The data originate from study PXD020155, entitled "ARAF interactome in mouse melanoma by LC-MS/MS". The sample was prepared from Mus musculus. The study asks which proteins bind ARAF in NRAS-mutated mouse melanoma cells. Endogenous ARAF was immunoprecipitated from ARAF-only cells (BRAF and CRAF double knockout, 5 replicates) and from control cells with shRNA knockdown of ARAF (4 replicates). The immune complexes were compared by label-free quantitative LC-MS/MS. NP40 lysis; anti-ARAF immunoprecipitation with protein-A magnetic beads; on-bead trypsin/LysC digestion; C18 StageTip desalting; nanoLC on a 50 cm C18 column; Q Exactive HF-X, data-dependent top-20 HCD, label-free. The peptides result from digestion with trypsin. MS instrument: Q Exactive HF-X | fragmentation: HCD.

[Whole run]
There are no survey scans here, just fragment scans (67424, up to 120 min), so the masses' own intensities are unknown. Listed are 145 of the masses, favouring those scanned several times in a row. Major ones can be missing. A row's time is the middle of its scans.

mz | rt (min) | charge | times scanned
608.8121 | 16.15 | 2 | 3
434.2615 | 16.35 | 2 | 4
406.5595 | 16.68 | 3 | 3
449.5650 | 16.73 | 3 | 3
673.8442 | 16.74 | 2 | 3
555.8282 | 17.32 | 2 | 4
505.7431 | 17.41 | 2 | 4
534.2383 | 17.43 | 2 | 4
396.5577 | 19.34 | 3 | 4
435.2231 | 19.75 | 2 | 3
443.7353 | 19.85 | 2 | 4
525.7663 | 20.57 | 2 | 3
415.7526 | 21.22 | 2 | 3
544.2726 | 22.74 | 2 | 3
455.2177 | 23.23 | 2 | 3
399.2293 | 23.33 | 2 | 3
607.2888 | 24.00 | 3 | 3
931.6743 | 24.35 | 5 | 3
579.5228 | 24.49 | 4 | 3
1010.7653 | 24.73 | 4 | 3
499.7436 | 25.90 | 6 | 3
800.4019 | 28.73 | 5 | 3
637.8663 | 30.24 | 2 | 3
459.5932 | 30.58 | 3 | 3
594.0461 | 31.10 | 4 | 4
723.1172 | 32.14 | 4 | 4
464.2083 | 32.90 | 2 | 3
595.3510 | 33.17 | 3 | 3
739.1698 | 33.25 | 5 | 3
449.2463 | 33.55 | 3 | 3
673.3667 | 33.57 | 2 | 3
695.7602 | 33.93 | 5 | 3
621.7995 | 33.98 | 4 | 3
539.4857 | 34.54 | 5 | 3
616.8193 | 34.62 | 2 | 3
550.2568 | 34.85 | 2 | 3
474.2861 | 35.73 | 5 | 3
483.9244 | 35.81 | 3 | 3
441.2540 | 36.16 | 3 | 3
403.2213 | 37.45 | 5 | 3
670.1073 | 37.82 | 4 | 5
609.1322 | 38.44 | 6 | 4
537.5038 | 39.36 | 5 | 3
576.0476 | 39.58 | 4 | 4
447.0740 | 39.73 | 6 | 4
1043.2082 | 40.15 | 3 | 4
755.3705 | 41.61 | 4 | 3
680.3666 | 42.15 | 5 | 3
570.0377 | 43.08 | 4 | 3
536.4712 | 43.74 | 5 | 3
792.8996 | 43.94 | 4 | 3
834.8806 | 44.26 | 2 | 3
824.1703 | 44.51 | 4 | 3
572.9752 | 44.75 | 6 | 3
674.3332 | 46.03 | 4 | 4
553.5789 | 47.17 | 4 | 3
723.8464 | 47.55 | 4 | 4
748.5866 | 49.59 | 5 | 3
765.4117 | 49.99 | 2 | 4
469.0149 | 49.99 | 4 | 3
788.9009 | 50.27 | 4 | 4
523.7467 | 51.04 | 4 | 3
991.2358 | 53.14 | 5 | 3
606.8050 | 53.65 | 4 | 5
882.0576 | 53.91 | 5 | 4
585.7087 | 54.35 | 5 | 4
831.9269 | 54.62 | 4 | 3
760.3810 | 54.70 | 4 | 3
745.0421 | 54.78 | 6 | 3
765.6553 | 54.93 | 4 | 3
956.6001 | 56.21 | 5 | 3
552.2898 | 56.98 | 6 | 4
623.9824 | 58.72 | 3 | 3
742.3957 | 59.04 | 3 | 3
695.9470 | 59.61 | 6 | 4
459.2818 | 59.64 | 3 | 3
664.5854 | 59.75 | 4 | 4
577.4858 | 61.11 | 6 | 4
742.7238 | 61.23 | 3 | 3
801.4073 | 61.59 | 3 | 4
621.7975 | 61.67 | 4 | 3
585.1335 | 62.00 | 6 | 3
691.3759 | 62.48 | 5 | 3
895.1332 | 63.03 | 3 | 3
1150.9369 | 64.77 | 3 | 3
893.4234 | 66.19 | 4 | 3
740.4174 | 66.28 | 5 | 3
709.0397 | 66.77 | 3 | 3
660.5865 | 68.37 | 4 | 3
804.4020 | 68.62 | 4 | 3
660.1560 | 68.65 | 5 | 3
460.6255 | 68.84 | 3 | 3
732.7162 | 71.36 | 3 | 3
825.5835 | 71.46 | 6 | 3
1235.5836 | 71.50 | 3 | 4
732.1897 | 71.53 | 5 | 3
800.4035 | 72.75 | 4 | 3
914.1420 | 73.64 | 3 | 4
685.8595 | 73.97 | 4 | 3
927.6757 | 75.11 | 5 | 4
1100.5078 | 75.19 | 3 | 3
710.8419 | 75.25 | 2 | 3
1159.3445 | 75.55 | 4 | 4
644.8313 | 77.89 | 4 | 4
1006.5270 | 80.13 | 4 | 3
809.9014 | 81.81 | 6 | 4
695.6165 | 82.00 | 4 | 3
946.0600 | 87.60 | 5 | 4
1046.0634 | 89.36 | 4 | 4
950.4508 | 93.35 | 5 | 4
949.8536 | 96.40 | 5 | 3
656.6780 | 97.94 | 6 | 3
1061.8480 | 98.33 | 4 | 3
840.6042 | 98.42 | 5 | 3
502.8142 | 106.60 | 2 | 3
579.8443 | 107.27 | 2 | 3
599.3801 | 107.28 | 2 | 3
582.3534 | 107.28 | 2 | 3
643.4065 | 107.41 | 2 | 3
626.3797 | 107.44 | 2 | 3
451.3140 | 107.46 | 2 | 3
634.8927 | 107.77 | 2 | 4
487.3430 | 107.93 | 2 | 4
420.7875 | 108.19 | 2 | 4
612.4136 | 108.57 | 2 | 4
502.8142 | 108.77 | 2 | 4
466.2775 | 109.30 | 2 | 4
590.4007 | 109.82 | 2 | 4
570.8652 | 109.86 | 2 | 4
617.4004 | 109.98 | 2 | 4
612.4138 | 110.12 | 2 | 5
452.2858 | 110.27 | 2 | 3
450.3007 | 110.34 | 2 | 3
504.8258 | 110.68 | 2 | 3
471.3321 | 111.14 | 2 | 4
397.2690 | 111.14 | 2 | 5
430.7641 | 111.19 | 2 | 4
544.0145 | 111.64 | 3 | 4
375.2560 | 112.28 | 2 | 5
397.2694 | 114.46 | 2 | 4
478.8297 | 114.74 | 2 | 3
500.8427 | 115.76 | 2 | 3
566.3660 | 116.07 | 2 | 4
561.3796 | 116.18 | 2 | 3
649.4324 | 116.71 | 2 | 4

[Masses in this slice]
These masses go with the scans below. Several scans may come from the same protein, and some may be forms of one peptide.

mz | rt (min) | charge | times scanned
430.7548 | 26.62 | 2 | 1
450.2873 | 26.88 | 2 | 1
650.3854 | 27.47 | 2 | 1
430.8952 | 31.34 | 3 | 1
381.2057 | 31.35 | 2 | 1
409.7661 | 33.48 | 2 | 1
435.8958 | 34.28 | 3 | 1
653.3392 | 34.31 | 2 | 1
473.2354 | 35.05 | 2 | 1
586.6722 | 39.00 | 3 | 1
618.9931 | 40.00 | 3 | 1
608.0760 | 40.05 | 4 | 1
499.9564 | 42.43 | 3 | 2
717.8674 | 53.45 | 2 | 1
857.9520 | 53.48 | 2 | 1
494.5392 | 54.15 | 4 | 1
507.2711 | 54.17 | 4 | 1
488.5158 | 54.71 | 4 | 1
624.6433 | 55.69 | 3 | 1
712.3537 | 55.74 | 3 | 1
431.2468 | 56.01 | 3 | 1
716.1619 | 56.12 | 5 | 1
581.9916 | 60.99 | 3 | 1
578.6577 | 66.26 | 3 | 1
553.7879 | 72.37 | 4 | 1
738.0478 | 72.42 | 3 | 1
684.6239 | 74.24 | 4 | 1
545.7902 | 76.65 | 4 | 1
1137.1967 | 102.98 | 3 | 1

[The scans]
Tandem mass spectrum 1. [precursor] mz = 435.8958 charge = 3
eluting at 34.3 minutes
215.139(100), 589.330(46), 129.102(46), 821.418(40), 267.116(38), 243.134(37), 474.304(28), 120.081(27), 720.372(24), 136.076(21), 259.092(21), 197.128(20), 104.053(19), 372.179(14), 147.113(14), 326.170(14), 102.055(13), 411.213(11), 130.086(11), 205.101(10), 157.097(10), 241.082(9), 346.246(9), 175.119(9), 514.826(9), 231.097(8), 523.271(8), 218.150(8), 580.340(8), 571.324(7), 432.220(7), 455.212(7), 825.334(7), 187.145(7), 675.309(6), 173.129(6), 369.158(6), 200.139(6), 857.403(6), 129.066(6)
Candidates, best first: {"LEEITMDGAKAK": "very strong, 99%"}
Labelled peaks:
| m/z | ion |
|---|---|
| 215.14 | a2 |
| 589.33 | y6 |
| 129.10 | y1-H2O |
| 821.42 | y8 |
| 243.13 | b2 |
| 474.30 | y5 |
| 720.37 | y7 |
| 259.09 | internal EE |
| 104.05 | immonium M |
| 372.18 | b3 |
| 147.11 | y1 |
| 102.06 | immonium E |
| 411.21 | y8++ |
| 130.09 | y1-NH3 |
| 241.08 | internal EE-H2O |
| 346.25 | y3 |
| 231.10 | internal EE-CO |
| 523.27 | y10-H2O++ |
| 218.15 | y2 |
| 571.32 | y6-H2O |
| 200.14 | y2-H2O |
| 129.07 | internal GA |

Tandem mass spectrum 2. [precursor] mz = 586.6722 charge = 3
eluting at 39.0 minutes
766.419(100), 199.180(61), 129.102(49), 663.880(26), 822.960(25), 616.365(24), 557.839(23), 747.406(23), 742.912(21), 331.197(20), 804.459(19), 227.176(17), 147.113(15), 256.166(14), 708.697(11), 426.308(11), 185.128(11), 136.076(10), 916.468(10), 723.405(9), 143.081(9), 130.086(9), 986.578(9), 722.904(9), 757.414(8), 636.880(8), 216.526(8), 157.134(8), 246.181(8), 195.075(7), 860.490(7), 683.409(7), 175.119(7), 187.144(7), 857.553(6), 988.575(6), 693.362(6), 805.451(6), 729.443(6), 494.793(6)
Candidates, best first: {"LLSGDSAKEKLPSSVVK": "very strong, 99%"}
Labelled peaks:
| m/z | ion |
|---|---|
| 766.42 | y15++ |
| 199.18 | a2 |
| 129.10 | y1-H2O |
| 822.96 | y16++ |
| 616.37 | y6 |
| 557.84 | y10++ |
| 227.18 | b2 |
| 147.11 | y1 |
| 723.41 | y14++ iso1 |
| 130.09 | y1-NH3 |
| 986.58 | y9 |
| 722.90 | y14++ |
| 757.41 | y15-H2O++ |
| 636.88 | y12++ |
| 246.18 | y2 |
| 857.55 | y8 |
| 729.44 | y7 |

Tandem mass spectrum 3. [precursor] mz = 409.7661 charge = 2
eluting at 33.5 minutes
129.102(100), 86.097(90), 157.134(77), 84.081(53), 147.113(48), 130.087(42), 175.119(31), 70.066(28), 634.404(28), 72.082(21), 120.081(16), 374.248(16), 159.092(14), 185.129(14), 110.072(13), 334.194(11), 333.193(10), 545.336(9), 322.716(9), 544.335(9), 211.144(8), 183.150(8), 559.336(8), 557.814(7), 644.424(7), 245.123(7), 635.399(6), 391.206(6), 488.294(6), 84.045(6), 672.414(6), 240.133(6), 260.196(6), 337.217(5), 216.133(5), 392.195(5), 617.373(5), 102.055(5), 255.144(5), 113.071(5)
Candidates, best first: {"ALFRALK": "very strong, 99%"}
Labelled peaks:
| m/z | ion |
|---|---|
| 129.10 | y1-H2O |
| 86.10 | immonium L/I |
| 157.13 | a2 |
| 84.08 | immonium K-NH3 |
| 147.11 | y1 |
| 130.09 | y1-NH3 |
| 634.40 | y5 |
| 120.08 | immonium F |
| 374.25 | y6++ |
| 185.13 | b2 |
| 559.34 | b5 |
| 644.42 | a6 |
| 488.29 | b4 |
| 672.41 | b6 |
| 260.20 | y2 |
| 617.37 | y5-NH3 |

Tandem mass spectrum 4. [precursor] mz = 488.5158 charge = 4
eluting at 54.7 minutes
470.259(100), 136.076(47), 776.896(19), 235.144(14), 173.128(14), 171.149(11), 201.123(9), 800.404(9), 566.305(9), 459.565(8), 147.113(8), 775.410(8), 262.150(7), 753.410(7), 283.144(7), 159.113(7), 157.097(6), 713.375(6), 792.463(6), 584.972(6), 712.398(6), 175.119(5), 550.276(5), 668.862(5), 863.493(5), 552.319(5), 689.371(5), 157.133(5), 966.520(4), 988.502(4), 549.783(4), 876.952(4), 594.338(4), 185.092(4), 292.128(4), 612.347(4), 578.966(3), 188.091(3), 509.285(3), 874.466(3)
Candidates, best first: {"VVSLSEYRQSLHTYLR": "strong, 90%"}
Labelled peaks:
| m/z | ion |
|---|---|
| 136.08 | immonium Y |
| 776.90 | y12++ |
| 171.15 | a2 |
| 584.97 | y14+++ |
| 175.12 | y1 |
| 668.86 | y10++ |
| 552.32 | y4 |
| 689.37 | y5 |
| 876.95 | y14++ |
Probably co-isolated: YVEVGRVAYISFGPHAGK [z=4] - y1 147.11, y5 509.29, y6 566.31, y7 713.38, y8 800.40

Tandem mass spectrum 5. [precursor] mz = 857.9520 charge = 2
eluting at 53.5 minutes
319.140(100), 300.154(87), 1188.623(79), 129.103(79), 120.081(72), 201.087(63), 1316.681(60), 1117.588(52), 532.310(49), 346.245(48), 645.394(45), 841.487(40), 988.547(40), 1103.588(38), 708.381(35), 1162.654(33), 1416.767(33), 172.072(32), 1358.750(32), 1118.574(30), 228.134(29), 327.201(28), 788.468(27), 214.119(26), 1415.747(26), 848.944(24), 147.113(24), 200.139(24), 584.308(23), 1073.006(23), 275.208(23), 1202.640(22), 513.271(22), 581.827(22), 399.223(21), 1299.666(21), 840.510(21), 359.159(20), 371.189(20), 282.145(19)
Candidates, best first: {"EAVVQAEEAAAEITRK": "very strong, 99%"}
Labelled peaks:
| m/z | ion |
|---|---|
| 300.15 | b3 |
| 1188.62 | y11 |
| 129.10 | y1-H2O |
| 201.09 | b2 |
| 1316.68 | y12 |
| 1117.59 | y10 |
| 841.49 | y8-H2O |
| 988.55 | y9 |
| 708.38 | y13++ |
| 228.13 | internal VQ |
| 327.20 | internal VVQ |
| 788.47 | y7 |
| 214.12 | internal AAA |
| 1415.75 | y13 |
| 848.94 | p-H2O++ |
| 147.11 | y1 |
| 200.14 | internal VQ-CO |
| 399.22 | b4 |
| 1299.67 | y12-NH3 |
| 282.15 | b3-H2O |

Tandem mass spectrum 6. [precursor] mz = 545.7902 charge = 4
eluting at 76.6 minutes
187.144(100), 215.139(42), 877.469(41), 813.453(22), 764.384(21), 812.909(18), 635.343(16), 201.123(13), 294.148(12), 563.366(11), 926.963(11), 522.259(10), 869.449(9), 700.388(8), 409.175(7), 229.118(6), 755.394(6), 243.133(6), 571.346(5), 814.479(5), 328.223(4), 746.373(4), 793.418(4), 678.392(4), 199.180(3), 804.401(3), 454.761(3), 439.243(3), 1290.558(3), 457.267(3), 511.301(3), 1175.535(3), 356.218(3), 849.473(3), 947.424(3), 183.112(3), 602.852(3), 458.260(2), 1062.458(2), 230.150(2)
Candidates, best first: {"TLLDIDNTRMTLDDFRIK": "strong, 90%"}
Labelled peaks:
| m/z | ion |
|---|---|
| 187.14 | a2 |
| 215.14 | b2 |
| 812.91 | y13++ |
| 201.12 | internal LD-CO |
| 563.37 | y4 |
| 926.96 | y15++ |
| 869.45 | y14++ |
| 229.12 | internal LD |
| 755.39 | y12++ |
| 328.22 | b3 |
| 793.42 | y6 |
| 678.39 | y5 |
| 804.40 | y13-NH3++ |
Probably co-isolated: TLLELLDM[Oxidation]K [z=2] - y2 294.15, y3 409.18, b4 457.27, y4 522.26, y5 635.34, y6 764.38, y7 877.47

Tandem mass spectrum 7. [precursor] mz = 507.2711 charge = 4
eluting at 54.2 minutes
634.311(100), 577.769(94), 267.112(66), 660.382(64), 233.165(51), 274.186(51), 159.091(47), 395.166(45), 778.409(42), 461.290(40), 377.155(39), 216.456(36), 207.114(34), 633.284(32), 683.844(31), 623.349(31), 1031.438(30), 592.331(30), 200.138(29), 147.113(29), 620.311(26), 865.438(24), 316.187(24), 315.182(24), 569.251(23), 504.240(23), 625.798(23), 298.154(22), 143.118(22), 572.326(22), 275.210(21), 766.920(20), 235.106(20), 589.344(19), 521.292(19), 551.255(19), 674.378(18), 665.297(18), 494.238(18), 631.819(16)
Candidates, best first: {"HEQVGNFARDLVAQWKK": "very strong, 99%"}
Labelled peaks:
| m/z | ion |
|---|---|
| 634.31 | b11++ |
| 577.77 | b10++ |
| 267.11 | b2 |
| 660.38 | y5 |
| 159.09 | immonium W |
| 395.17 | b3 |
| 461.29 | y3 |
| 377.16 | b3-H2O |
| 683.84 | b12++ |
| 147.11 | y1 |
| 315.18 | internal WK |
| 569.25 | b10-NH3++ |
| 625.80 | b11-NH3++ |
| 275.21 | y2 |
| 766.92 | y13++ |
| 589.34 | y4 |
| 551.26 | b5 |
| 665.30 | b6 |
| 494.24 | b4 |

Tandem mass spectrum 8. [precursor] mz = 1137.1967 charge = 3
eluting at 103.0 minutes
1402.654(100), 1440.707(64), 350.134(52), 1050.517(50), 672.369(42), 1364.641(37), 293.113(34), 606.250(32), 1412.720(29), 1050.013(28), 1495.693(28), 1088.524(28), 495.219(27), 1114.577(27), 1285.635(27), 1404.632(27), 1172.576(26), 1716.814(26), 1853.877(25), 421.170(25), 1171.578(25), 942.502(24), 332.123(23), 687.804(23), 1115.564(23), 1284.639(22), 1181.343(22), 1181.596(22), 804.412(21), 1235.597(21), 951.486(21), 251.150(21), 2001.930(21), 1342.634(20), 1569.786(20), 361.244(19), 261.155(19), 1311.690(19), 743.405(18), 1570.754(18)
Candidates, best first: {"FSDAGQPMSFVLEFHFEPNDYFTNEVLTK": "strong, 90%"}
Labelled peaks:
| m/z | ion |
|---|---|
| 1402.65 | y23++ |
| 1440.71 | y12 |
| 350.13 | b3 |
| 606.25 | b6 |
| 1114.58 | y9 |
| 1716.81 | y14 |
| 1853.88 | y15 |
| 421.17 | b4 |
| 1171.58 | y19++ |
| 332.12 | b3-H2O |
| 361.24 | y3 |

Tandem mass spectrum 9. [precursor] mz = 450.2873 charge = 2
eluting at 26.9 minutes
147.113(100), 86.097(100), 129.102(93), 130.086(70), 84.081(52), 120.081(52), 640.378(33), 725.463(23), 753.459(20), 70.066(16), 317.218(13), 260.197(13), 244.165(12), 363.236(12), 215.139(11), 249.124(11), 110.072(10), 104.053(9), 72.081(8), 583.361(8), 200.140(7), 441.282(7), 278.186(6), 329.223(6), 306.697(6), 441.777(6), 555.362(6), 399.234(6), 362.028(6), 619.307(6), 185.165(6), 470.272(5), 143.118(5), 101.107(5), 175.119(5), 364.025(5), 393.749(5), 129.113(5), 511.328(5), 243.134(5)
Candidates, best first: {"IERAIGLK": "very strong, 99%"}
Labelled peaks:
| m/z | ion |
|---|---|
| 147.11 | y1 |
| 86.10 | immonium L/I |
| 129.10 | y1-H2O |
| 130.09 | y1-NH3 |
| 84.08 | immonium K-NH3 |
| 640.38 | b6 |
| 725.46 | a7 |
| 753.46 | b7 |
| 317.22 | y3 |
| 260.20 | y2 |
| 215.14 | a2 |
| 583.36 | b5 |
| 441.28 | p-H2O++ |
| 329.22 | y6++ |
| 441.78 | p-NH3++ |
| 555.36 | a5 |
| 399.23 | b3 |
| 470.27 | b4 |
| 101.11 | immonium K |
| 393.75 | y7++ |
| 129.11 | immonium R |
| 243.13 | b2 |

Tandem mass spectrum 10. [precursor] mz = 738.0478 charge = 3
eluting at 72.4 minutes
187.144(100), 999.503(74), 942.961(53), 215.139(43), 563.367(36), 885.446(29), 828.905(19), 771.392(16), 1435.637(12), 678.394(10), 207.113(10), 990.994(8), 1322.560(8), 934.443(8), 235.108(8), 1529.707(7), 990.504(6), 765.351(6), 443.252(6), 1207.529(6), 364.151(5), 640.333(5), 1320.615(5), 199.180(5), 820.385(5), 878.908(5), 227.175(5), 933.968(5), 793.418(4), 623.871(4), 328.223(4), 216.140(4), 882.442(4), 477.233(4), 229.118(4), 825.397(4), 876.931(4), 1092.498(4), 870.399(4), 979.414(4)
Candidates, best first: {"TLLDIDNTRM[Dioxidation]TLDDFRIK": "very weak, 35%"}
Labelled peaks:
| m/z | ion |
|---|---|
| 187.14 | a2 |
| 999.50 | y16++ |
| 942.96 | y15++ |
| 215.14 | b2 |
| 563.37 | y4 |
| 885.45 | y14++ |
| 828.91 | y13++ |
| 771.39 | y12++ |
| 678.39 | y5 |
| 990.99 | y16-NH3++ |
| 934.44 | y15-NH3++ |
| 990.50 | y16-H2O++ |
| 443.25 | b4 |
| 199.18 | internal LL-CO |
| 820.39 | y13-NH3++ |
| 227.18 | internal LL |
| 793.42 | y6 |
| 328.22 | b3 |
| 216.14 | b2 iso1 |
| 229.12 | internal LD |
| 876.93 | y14-NH3++ |

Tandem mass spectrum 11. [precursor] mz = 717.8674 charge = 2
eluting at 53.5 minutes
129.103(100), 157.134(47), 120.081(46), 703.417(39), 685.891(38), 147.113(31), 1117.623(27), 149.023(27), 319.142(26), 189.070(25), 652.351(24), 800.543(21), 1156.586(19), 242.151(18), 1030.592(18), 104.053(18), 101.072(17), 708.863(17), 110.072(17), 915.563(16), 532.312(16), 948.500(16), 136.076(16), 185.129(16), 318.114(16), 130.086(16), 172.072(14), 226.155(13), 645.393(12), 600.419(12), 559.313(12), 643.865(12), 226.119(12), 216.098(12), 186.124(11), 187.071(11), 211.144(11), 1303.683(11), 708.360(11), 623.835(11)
Candidates, best first: {"MGESDDSILRLAK": "very strong, 99%"}
Labelled peaks:
| m/z | ion |
|---|---|
| 129.10 | y1-H2O |
| 147.11 | y1 |
| 1117.62 | y10 |
| 189.07 | b2 |
| 652.35 | y12++ |
| 800.54 | y7 |
| 1030.59 | y9 |
| 104.05 | immonium M |
| 708.86 | p-H2O++ |
| 915.56 | y8 |
| 318.11 | b3 |
| 130.09 | y1-NH3 |
| 600.42 | y5 |
| 559.31 | y10++ |
| 1303.68 | y12 |
| 623.84 | y11++ |

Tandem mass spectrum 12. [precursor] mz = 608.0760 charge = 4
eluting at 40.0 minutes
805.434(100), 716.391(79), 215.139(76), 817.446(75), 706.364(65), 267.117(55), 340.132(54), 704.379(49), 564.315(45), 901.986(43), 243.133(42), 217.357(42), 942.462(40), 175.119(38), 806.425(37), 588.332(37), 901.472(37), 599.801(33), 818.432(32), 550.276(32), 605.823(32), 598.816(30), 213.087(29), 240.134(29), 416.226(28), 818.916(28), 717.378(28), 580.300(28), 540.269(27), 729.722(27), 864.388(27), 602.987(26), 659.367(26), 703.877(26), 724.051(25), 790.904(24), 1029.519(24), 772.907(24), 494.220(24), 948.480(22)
Candidates, best first: {"LEEQKPERVKPFMTGAAEQIK": "strong, 90%"}
Labelled peaks:
| m/z | ion |
|---|---|
| 716.39 | y7 |
| 215.14 | a2 |
| 817.45 | y8 |
| 243.13 | b2 |
| 588.33 | y5 |
| 901.47 | y16++ |
| 729.72 | y19+++ |
| 659.37 | y6 |
| 948.48 | y9 |

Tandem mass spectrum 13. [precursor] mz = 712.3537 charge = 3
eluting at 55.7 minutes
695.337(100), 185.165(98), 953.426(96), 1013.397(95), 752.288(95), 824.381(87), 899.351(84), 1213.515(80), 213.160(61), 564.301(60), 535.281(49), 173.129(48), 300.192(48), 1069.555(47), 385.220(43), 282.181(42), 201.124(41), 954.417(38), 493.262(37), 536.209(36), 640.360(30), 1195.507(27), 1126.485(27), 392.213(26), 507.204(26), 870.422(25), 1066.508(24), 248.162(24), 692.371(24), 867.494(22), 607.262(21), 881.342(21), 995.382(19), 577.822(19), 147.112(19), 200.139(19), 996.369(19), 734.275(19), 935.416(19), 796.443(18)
Candidates, best first: {"KAPKEELASDLEEMATSSAK": "very strong, 99%"}
Labelled peaks:
| m/z | ion |
|---|---|
| 695.34 | y7 |
| 953.43 | y9 |
| 824.38 | y8 |
| 564.30 | y6 |
| 535.28 | b10++ |
| 1069.56 | b10 |
| 201.12 | y2-NH3 |
| 493.26 | y5 |
| 392.21 | y4 |
| 1066.51 | y10 |
| 867.49 | b8 |
| 147.11 | y1 |
| 200.14 | b2 |
| 935.42 | y9-H2O |

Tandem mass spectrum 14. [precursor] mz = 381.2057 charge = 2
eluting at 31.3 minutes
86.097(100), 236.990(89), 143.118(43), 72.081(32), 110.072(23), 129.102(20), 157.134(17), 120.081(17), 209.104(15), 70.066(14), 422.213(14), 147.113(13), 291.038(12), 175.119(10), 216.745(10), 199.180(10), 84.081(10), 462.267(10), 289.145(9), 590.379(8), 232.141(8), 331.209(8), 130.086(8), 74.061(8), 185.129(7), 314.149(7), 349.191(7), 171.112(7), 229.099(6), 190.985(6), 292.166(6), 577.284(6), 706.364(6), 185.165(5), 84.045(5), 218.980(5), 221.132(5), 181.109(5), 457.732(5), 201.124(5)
Candidates, best first: {"IAPMMAK": "moderate, 80%"}
Labelled peaks:
| m/z | ion |
|---|---|
| 86.10 | immonium L/I |
| 129.10 | y1-H2O |
| 157.13 | a2 |
| 70.07 | immonium P |
| 147.11 | y1 |
| 84.08 | immonium K-NH3 |
| 289.15 | y5++ |
| 130.09 | y1-NH3 |
| 185.13 | b2 |
| 349.19 | y3 |
| 577.28 | y5 |
| 201.12 | y2-NH3 |

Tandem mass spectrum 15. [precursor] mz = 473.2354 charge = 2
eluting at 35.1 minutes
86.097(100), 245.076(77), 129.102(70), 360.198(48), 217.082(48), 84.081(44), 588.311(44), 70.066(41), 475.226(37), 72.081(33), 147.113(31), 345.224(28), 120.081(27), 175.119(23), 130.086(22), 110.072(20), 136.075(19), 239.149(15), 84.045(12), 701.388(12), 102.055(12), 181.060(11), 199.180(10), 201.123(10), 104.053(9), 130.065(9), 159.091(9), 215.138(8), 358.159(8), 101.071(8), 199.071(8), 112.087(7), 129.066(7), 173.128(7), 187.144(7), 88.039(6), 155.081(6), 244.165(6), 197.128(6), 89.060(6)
Candidates, best first: {"DEILDGQR": "very strong, 99%"}
Labelled peaks:
| m/z | ion |
|---|---|
| 86.10 | immonium L/I |
| 245.08 | b2 |
| 360.20 | y3 |
| 217.08 | a2 |
| 588.31 | y5 |
| 475.23 | y4 |
| 175.12 | y1 |
| 84.05 | immonium E-H2O |
| 701.39 | y6 |
| 102.06 | immonium E |
| 358.16 | b3 |
| 101.07 | immonium Q |
| 112.09 | immonium R-NH3 |
| 88.04 | a1 |

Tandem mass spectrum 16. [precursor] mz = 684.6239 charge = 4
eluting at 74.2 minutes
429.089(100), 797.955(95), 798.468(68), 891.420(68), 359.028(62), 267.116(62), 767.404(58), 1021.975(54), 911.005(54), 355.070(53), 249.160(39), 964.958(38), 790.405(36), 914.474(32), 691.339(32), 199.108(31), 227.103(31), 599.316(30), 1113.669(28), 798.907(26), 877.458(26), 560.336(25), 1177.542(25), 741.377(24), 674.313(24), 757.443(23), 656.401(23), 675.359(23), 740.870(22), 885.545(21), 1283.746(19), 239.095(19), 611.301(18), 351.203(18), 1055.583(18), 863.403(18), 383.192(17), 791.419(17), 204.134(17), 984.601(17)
Candidates, best first: {"NKQEVPAFPEPDVAVEVKTPLDLAK with an M+1 precursor": "strong, 90%"}
Labelled peaks:
| m/z | ion |
|---|---|
| 797.96 | y15++ |
| 767.40 | b7 |
| 911.01 | y17++ |
| 914.47 | b8 |
| 599.32 | b5 |
| 1113.67 | y10 |
| 757.44 | y7 |
| 656.40 | y6 |
| 885.55 | y8 |
| 1283.75 | y12 |
| 611.30 | internal PDVAVE |
| 383.19 | internal PDVA |
| 984.60 | y9 |

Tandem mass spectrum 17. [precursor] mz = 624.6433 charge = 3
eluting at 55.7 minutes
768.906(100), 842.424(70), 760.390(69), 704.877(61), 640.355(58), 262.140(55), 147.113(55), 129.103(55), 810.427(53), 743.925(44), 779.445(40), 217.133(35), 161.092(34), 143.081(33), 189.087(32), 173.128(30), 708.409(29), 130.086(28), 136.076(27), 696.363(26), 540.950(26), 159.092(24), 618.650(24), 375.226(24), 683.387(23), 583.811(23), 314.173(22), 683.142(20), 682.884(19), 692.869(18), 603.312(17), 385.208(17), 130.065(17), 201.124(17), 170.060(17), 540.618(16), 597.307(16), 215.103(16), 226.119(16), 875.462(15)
Candidates, best first: {"STM[Oxidation]QELNSRLASYLDK": "very strong, 99%"}
Labelled peaks:
| m/z | ion |
|---|---|
| 768.91 | y13++ |
| 842.42 | y14++ |
| 760.39 | y13-NH3++ |
| 704.88 | y12++ |
| 640.36 | y11++ |
| 262.14 | y2 |
| 147.11 | y1 |
| 129.10 | y1-H2O |
| 810.43 | y14-CH4SO++ |
| 161.09 | a2 |
| 189.09 | b2 |
| 130.09 | y1-NH3 |
| 136.08 | immonium Y |
| 696.36 | y6 |
| 375.23 | y3 |
| 583.81 | y10++ |
| 603.31 | p-CH4SO+++ |

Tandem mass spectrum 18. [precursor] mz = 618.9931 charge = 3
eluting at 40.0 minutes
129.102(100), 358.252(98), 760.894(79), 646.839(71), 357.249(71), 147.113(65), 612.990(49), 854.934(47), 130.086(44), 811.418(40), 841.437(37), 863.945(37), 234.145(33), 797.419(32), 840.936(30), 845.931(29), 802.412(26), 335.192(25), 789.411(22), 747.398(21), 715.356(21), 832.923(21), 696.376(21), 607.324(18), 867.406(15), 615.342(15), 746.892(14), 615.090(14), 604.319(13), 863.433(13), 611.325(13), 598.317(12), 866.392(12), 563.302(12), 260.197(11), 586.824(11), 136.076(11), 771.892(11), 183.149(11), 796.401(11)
Candidates, best first: {"[Gln->pyro-Glu]-QAILAAQRRGEDVETSK": "strong, 90%"}
Labelled peaks:
| m/z | ion |
|---|---|
| 129.10 | y1-H2O |
| 760.89 | b14++ |
| 646.84 | b12++ |
| 147.11 | y1 |
| 612.99 | p-H2O+++ |
| 854.93 | b16++ |
| 130.09 | y1-NH3 |
| 811.42 | b15++ |
| 234.15 | y2 |
| 845.93 | b16-H2O++ |
| 802.41 | b15-H2O++ |
| 335.19 | y3 |
| 715.36 | y13-NH3++ |
| 696.38 | b13++ |
| 563.30 | y5 |
| 771.89 | y14-NH3++ |

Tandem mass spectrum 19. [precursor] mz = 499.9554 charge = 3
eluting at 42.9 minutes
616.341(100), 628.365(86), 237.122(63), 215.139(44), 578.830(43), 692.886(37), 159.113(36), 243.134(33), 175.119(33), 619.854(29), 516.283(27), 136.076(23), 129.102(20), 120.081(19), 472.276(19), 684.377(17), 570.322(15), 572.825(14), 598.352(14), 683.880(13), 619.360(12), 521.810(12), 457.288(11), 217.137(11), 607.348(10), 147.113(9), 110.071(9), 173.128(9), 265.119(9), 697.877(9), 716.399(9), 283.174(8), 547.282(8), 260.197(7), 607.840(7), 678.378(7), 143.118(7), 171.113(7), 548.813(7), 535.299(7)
Candidates, best first: {"LEVNEAELLRRR": "very strong, 99%"}
Labelled peaks:
| m/z | ion |
|---|---|
| 628.37 | y10++ |
| 215.14 | a2 |
| 578.83 | y9++ |
| 692.89 | y11++ |
| 243.13 | b2 |
| 175.12 | y1 |
| 619.85 | y10-NH3++ |
| 684.38 | y11-NH3++ |
| 570.32 | y9-NH3++ |
| 683.88 | y11-H2O++ |
| 619.36 | y10-H2O++ |
| 521.81 | y8++ |
| 457.29 | y7++ |

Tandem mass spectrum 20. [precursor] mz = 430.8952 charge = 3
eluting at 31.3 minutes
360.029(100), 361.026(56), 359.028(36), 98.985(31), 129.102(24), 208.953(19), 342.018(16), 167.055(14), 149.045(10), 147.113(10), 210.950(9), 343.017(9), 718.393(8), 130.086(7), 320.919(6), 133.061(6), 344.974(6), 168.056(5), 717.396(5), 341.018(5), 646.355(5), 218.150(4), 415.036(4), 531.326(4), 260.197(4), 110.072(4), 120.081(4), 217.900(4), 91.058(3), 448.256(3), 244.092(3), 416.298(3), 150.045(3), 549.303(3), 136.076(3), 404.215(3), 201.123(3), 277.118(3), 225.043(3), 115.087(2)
Candidates, best first: {"DQTTKAPTGPFK": "strong, 90%"}
Labelled peaks:
| m/z | ion |
|---|---|
| 129.10 | y1-H2O |
| 147.11 | y1 |
| 130.09 | y1-NH3 |
| 717.40 | y7 |
| 646.36 | y6 |
| 120.08 | immonium F |
| 448.26 | y4 |
| 244.09 | b2 |
| 549.30 | y5 |

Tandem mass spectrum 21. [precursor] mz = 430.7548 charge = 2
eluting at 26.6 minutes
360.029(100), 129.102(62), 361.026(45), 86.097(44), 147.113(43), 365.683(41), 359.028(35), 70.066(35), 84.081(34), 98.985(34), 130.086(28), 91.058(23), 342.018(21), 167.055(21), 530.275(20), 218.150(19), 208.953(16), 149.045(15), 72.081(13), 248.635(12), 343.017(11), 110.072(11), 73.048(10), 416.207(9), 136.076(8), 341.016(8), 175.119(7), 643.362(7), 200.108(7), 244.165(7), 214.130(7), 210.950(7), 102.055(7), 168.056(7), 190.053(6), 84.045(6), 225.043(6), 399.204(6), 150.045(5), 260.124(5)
Candidates, best first: {"RMIEIAK": "strong, 95%"}
Labelled peaks:
| m/z | ion |
|---|---|
| 129.10 | y1-H2O |
| 86.10 | immonium L/I |
| 147.11 | y1 |
| 84.08 | immonium K-NH3 |
| 130.09 | y1-NH3 |
| 530.28 | b4 |
| 218.15 | y2 |
| 643.36 | b5 |
| 102.06 | immonium E |
| 84.05 | immonium E-H2O |

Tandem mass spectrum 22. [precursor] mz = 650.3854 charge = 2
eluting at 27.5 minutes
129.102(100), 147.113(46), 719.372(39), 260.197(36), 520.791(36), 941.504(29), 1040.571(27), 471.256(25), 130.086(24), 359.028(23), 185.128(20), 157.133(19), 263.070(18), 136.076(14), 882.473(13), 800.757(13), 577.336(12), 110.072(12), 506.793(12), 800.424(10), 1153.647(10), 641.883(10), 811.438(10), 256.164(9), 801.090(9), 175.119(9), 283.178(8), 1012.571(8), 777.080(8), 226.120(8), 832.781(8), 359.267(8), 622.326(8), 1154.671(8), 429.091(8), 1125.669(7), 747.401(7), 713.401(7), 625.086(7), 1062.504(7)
Candidates, best first: {"KIREGEVEVLK": "strong, 90%"}
Labelled peaks:
| m/z | ion |
|---|---|
| 129.10 | y1-H2O |
| 147.11 | y1 |
| 260.20 | y2 |
| 520.79 | b9++ |
| 941.50 | b8 |
| 1040.57 | b9 |
| 471.26 | b8++ |
| 130.09 | y1-NH3 |
| 577.34 | b10++ |
| 1153.65 | b10 |
| 1012.57 | a9 |
| 359.27 | y3 |
| 1125.67 | a10 |

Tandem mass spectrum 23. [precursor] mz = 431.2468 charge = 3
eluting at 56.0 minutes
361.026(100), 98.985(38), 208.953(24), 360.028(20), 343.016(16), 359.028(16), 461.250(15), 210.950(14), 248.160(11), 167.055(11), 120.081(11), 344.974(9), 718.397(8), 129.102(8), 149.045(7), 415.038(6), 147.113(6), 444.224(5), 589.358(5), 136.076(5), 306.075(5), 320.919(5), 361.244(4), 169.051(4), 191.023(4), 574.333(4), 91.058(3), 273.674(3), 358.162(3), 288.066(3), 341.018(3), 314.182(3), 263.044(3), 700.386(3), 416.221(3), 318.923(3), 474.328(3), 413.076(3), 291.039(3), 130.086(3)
Candidates, best first: {"KGQFIEDLITK": "very strong, 99%"}
Labelled peaks:
| m/z | ion |
|---|---|
| 461.25 | b4 |
| 248.16 | y2 |
| 120.08 | immonium F |
| 718.40 | y6 |
| 129.10 | y1-H2O |
| 147.11 | y1 |
| 444.22 | b4-NH3 |
| 589.36 | y5 |
| 361.24 | y3 |
| 574.33 | b5 |
| 314.18 | b3 |
| 700.39 | y6-H2O |
| 474.33 | y4 |
| 130.09 | y1-NH3 |

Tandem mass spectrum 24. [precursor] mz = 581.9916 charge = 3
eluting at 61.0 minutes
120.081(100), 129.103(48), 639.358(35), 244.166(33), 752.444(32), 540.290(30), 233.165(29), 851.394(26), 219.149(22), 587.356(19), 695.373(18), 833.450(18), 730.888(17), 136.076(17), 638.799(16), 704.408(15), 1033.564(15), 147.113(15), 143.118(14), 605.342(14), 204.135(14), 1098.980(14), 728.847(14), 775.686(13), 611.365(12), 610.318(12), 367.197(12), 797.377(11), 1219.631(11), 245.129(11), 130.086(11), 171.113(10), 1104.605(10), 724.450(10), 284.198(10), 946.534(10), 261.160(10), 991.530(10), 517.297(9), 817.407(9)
Candidates, best first: {"LGLAGIDASLEVSNTRK": "very strong, 99%"}
Labelled peaks:
| m/z | ion |
|---|---|
| 129.10 | y1-H2O |
| 695.37 | y13++ |
| 833.45 | y7 |
| 730.89 | y14++ |
| 704.41 | y6 |
| 1033.56 | y9 |
| 147.11 | y1 |
| 143.12 | a2 |
| 605.34 | y5 |
| 610.32 | y11++ |
| 1219.63 | y11 |
| 130.09 | y1-NH3 |
| 171.11 | b2 |
| 1104.61 | y10 |
| 284.20 | b3 |
| 946.53 | y8 |

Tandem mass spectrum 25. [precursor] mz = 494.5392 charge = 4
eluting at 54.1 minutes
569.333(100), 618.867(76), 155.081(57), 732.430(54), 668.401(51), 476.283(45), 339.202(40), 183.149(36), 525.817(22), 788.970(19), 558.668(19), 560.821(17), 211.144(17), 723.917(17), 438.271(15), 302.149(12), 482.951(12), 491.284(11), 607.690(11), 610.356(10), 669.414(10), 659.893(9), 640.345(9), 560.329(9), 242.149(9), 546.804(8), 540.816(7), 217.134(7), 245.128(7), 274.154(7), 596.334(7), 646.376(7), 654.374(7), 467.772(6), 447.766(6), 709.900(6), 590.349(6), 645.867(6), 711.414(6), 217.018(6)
Candidates, best first: {"LLAEIGAVTLVSAPRPDPR": "weak, 60%"}
Labelled peaks:
| m/z | ion |
|---|---|
| 668.40 | b7 |
| 640.35 | y5 |
| 596.33 | y11-NH3++ |
| 654.37 | y12++ |
| 709.90 | y14-NH3++ |
| 645.87 | y12-NH3++ |

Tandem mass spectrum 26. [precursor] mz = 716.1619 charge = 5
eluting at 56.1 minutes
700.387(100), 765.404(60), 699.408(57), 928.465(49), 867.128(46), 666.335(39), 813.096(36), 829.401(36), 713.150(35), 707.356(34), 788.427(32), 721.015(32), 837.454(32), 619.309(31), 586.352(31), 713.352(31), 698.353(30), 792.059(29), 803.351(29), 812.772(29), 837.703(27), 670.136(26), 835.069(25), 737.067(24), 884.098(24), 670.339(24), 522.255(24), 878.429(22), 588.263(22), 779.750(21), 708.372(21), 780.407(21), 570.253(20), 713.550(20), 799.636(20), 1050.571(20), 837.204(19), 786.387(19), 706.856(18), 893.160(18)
Candidates, best first: no peptide assigned

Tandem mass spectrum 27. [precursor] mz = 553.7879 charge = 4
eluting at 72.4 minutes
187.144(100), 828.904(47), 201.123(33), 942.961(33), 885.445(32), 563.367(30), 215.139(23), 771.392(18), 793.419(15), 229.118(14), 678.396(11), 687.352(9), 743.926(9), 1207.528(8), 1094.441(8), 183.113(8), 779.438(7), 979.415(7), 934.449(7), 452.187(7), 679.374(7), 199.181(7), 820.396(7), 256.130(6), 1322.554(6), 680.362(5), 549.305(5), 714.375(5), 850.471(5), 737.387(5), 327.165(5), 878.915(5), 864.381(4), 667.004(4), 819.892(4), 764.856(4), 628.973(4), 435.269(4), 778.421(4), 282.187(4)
Relative to scan 6, the neutral mass is about 31.99 Da heavier. Recurring here: that scan's b2, y4, y5 and y6. Shifted by that mass, divided by the ion's charge: that scan's y12++ to 771.39, y13++ to 828.90, y14++ to 885.45, y15++ to 942.96.
Candidates, best first: {"TLLDIDNTRM[Dioxidation]TLDDFRIK": "strong, 85%"}
Labelled peaks:
| m/z | ion |
|---|---|
| 187.14 | a2 |
| 828.90 | y13++ |
| 201.12 | internal LD-CO |
| 942.96 | y15++ |
| 885.45 | y14++ |
| 563.37 | y4 |
| 215.14 | b2 |
| 771.39 | y12++ |
| 793.42 | y6 |
| 229.12 | internal LD |
| 678.40 | y5 |
| 934.45 | y15-NH3++ |
| 820.40 | y13-NH3++ |
| 714.38 | y11++ |
| 819.89 | y13-H2O++ |
| 628.97 | y15+++ |
| 282.19 | y4++ |

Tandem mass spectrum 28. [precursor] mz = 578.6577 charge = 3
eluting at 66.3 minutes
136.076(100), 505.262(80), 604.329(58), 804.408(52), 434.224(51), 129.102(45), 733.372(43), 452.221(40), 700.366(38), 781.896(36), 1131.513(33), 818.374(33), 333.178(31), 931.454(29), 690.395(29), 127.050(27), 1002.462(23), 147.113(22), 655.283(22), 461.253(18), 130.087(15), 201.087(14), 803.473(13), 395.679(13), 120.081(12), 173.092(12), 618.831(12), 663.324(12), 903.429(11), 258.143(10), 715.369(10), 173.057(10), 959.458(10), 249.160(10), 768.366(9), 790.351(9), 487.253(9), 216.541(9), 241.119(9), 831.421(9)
Compared with scan 23, this peptide measures about 442.23 Da heavier. Shared peaks include that scan's b4 and y1. Moved by the same mass: that scan's y2 to 690.40 (y5 here), y3 to 803.47 (y6 here).
Candidates, best first: {"KGQFIEDLITKWQK": "strong, 90%"}
Labelled peaks:
| m/z | ion |
|---|---|
| 129.10 | y1-H2O |
| 690.40 | y5 |
| 147.11 | y1 |
| 461.25 | b4 |
| 130.09 | y1-NH3 |
| 803.47 | y6 |
| 120.08 | immonium F |
| 258.14 | y2-NH3 |
Probably co-isolated: GDYYRYLAEVATGEK [z=3] - b2 173.06, y3 333.18, y4 434.22, y5 505.26, y6 604.33, b5 655.28, y7 733.37, y8 804.41, b8 1002.46, b9 1131.51

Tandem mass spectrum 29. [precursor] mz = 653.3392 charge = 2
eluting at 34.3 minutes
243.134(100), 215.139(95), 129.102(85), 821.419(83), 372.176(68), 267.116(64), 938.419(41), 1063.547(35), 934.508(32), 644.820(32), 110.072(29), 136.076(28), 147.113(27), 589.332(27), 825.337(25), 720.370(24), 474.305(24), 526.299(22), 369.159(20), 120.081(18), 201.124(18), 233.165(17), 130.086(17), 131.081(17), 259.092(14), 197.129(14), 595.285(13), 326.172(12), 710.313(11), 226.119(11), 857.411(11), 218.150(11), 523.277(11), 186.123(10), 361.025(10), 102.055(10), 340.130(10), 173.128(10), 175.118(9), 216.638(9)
The same neutral mass as scan 1, in a different charge state and at about the same time. Shared peaks include that scan's b2, b3, y1, y2, y5, y6, y7 and y8.
Candidates, best first: {"LEEITMDGAKAK": "very strong, 99%"}
Labelled peaks:
| m/z | ion |
|---|---|
| 243.13 | b2 |
| 215.14 | a2 |
| 129.10 | y1-H2O |
| 821.42 | y8 |
| 372.18 | b3 |
| 1063.55 | y10 |
| 934.51 | y9 |
| 644.82 | p-NH3++ |
| 147.11 | y1 |
| 589.33 | y6 |
| 720.37 | y7 |
| 474.31 | y5 |
| 201.12 | y2-NH3 |
| 130.09 | y1-NH3 |
| 259.09 | internal EE |
| 218.15 | y2 |
| 102.06 | immonium E |

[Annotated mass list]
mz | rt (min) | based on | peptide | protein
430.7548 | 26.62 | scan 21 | RMIEIAK | Polr1e
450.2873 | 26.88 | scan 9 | IERAIGLK | Edf1
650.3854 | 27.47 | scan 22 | KIREGEVEVLK | Cavin1
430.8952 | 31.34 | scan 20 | DQTTKAPTGPFK | Tmod1
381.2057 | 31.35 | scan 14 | IAPMMAK (uncertain) | Eloa, if the peptide is right
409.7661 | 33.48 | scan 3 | ALFRALK | Nop56 (or a close relative)
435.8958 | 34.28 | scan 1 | LEEITMDGAKAK | Nop56
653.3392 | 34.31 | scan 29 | LEEITMDGAKAK | Nop56
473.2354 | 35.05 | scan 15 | DEILDGQR | Trip4
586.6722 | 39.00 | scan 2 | LLSGDSAKEKLPSSVVK | Eloa
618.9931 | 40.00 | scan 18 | [Gln->pyro-Glu]-QAILAAQRRGEDVETSK | Edf1
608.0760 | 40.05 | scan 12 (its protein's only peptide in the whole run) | LEEQKPERVKPFMTGAAEQIK | Tpt1 (rests on one peptide)
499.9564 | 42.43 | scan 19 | LEVNEAELLRRR | Cavin1
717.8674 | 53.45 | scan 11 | MGESDDSILRLAK | Rps21
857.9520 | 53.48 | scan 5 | EAVVQAEEAAAEITRK | Nop56
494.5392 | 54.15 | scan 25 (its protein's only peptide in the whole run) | LLAEIGAVTLVSAPRPDPR (uncertain) | Tsen34, if the peptide is right (rests on one peptide)
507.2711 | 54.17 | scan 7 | HEQVGNFARDLVAQWKK | Eloa
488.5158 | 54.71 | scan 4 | VVSLSEYRQSLHTYLR | Nop56
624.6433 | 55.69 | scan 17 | STM[Oxidation]QELNSRLASYLDK | KRT9 of Homo sapiens (or a close relative), a contaminant
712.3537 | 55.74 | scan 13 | KAPKEELASDLEEMATSSAK | Nop56
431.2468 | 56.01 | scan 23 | KGQFIEDLITK | Trip4
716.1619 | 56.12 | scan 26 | unlabelled | -
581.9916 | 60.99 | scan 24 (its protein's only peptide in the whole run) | LGLAGIDASLEVSNTRK | Med13l (rests on one peptide)
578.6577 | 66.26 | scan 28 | KGQFIEDLITKWQK | Trip4
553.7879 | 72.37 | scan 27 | TLLDIDNTRM[Dioxidation]TLDDFRIK | KRT9 of Homo sapiens (or a close relative), a contaminant
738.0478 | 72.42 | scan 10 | TLLDIDNTRM[Dioxidation]TLDDFRIK (only a guess) | KRT9 of Homo sapiens (or a close relative), a contaminant, if the peptide is right
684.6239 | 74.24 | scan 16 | NKQEVPAFPEPDVAVEVKTPLDLAK with an M+1 precursor | Trip4
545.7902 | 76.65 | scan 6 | TLLDIDNTRMTLDDFRIK | KRT9 of Homo sapiens (or a close relative), a contaminant
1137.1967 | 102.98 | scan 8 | FSDAGQPMSFVLEFHFEPNDYFTNEVLTK | Nap1l1

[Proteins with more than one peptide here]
- Scans 1, 3, 4, 5, 13 and 29: 5 peptides of Nucleolar protein 56 (Nop56, Q9D6Z1). These scans cover residues 231-242, 271-286, 334-340, 423-438 and 505-524 of its 580 residues. 1 of the peptides could also come from a close relative.
- Scans 2 and 7: 2 peptides of Elongin-A (Eloa, Q8CB77). These scans cover residues 58-74 and 278-294 of its 773 residues. Scan 14 may belong here too.
- Scans 6, 17 and 27: 2 peptides of Keratin, type I cytoskeletal 9 (KRT9, P35527, Homo sapiens), a common contaminant. These scans cover residues 155-170 and 225-242 of its 623 residues. Scan 10 may belong here too.
- Scans 9 and 18: 2 peptides of Endothelial differentiation-related factor 1 (Edf1, Q9JMG1). These scans cover residues 26-42 and 124-131 of its 148 residues.
- Scans 15, 16, 23 and 28: 4 peptides of Activating signal cointegrator 1 (Trip4, Q9QXN3). These scans cover residues 60-73, 90-97 and 111-135 of its 581 residues.
- Scans 19 and 22: 2 peptides of Caveolae-associated protein 1 (Cavin1, O54724). These scans cover residues 140-151 and 329-339 of its 392 residues.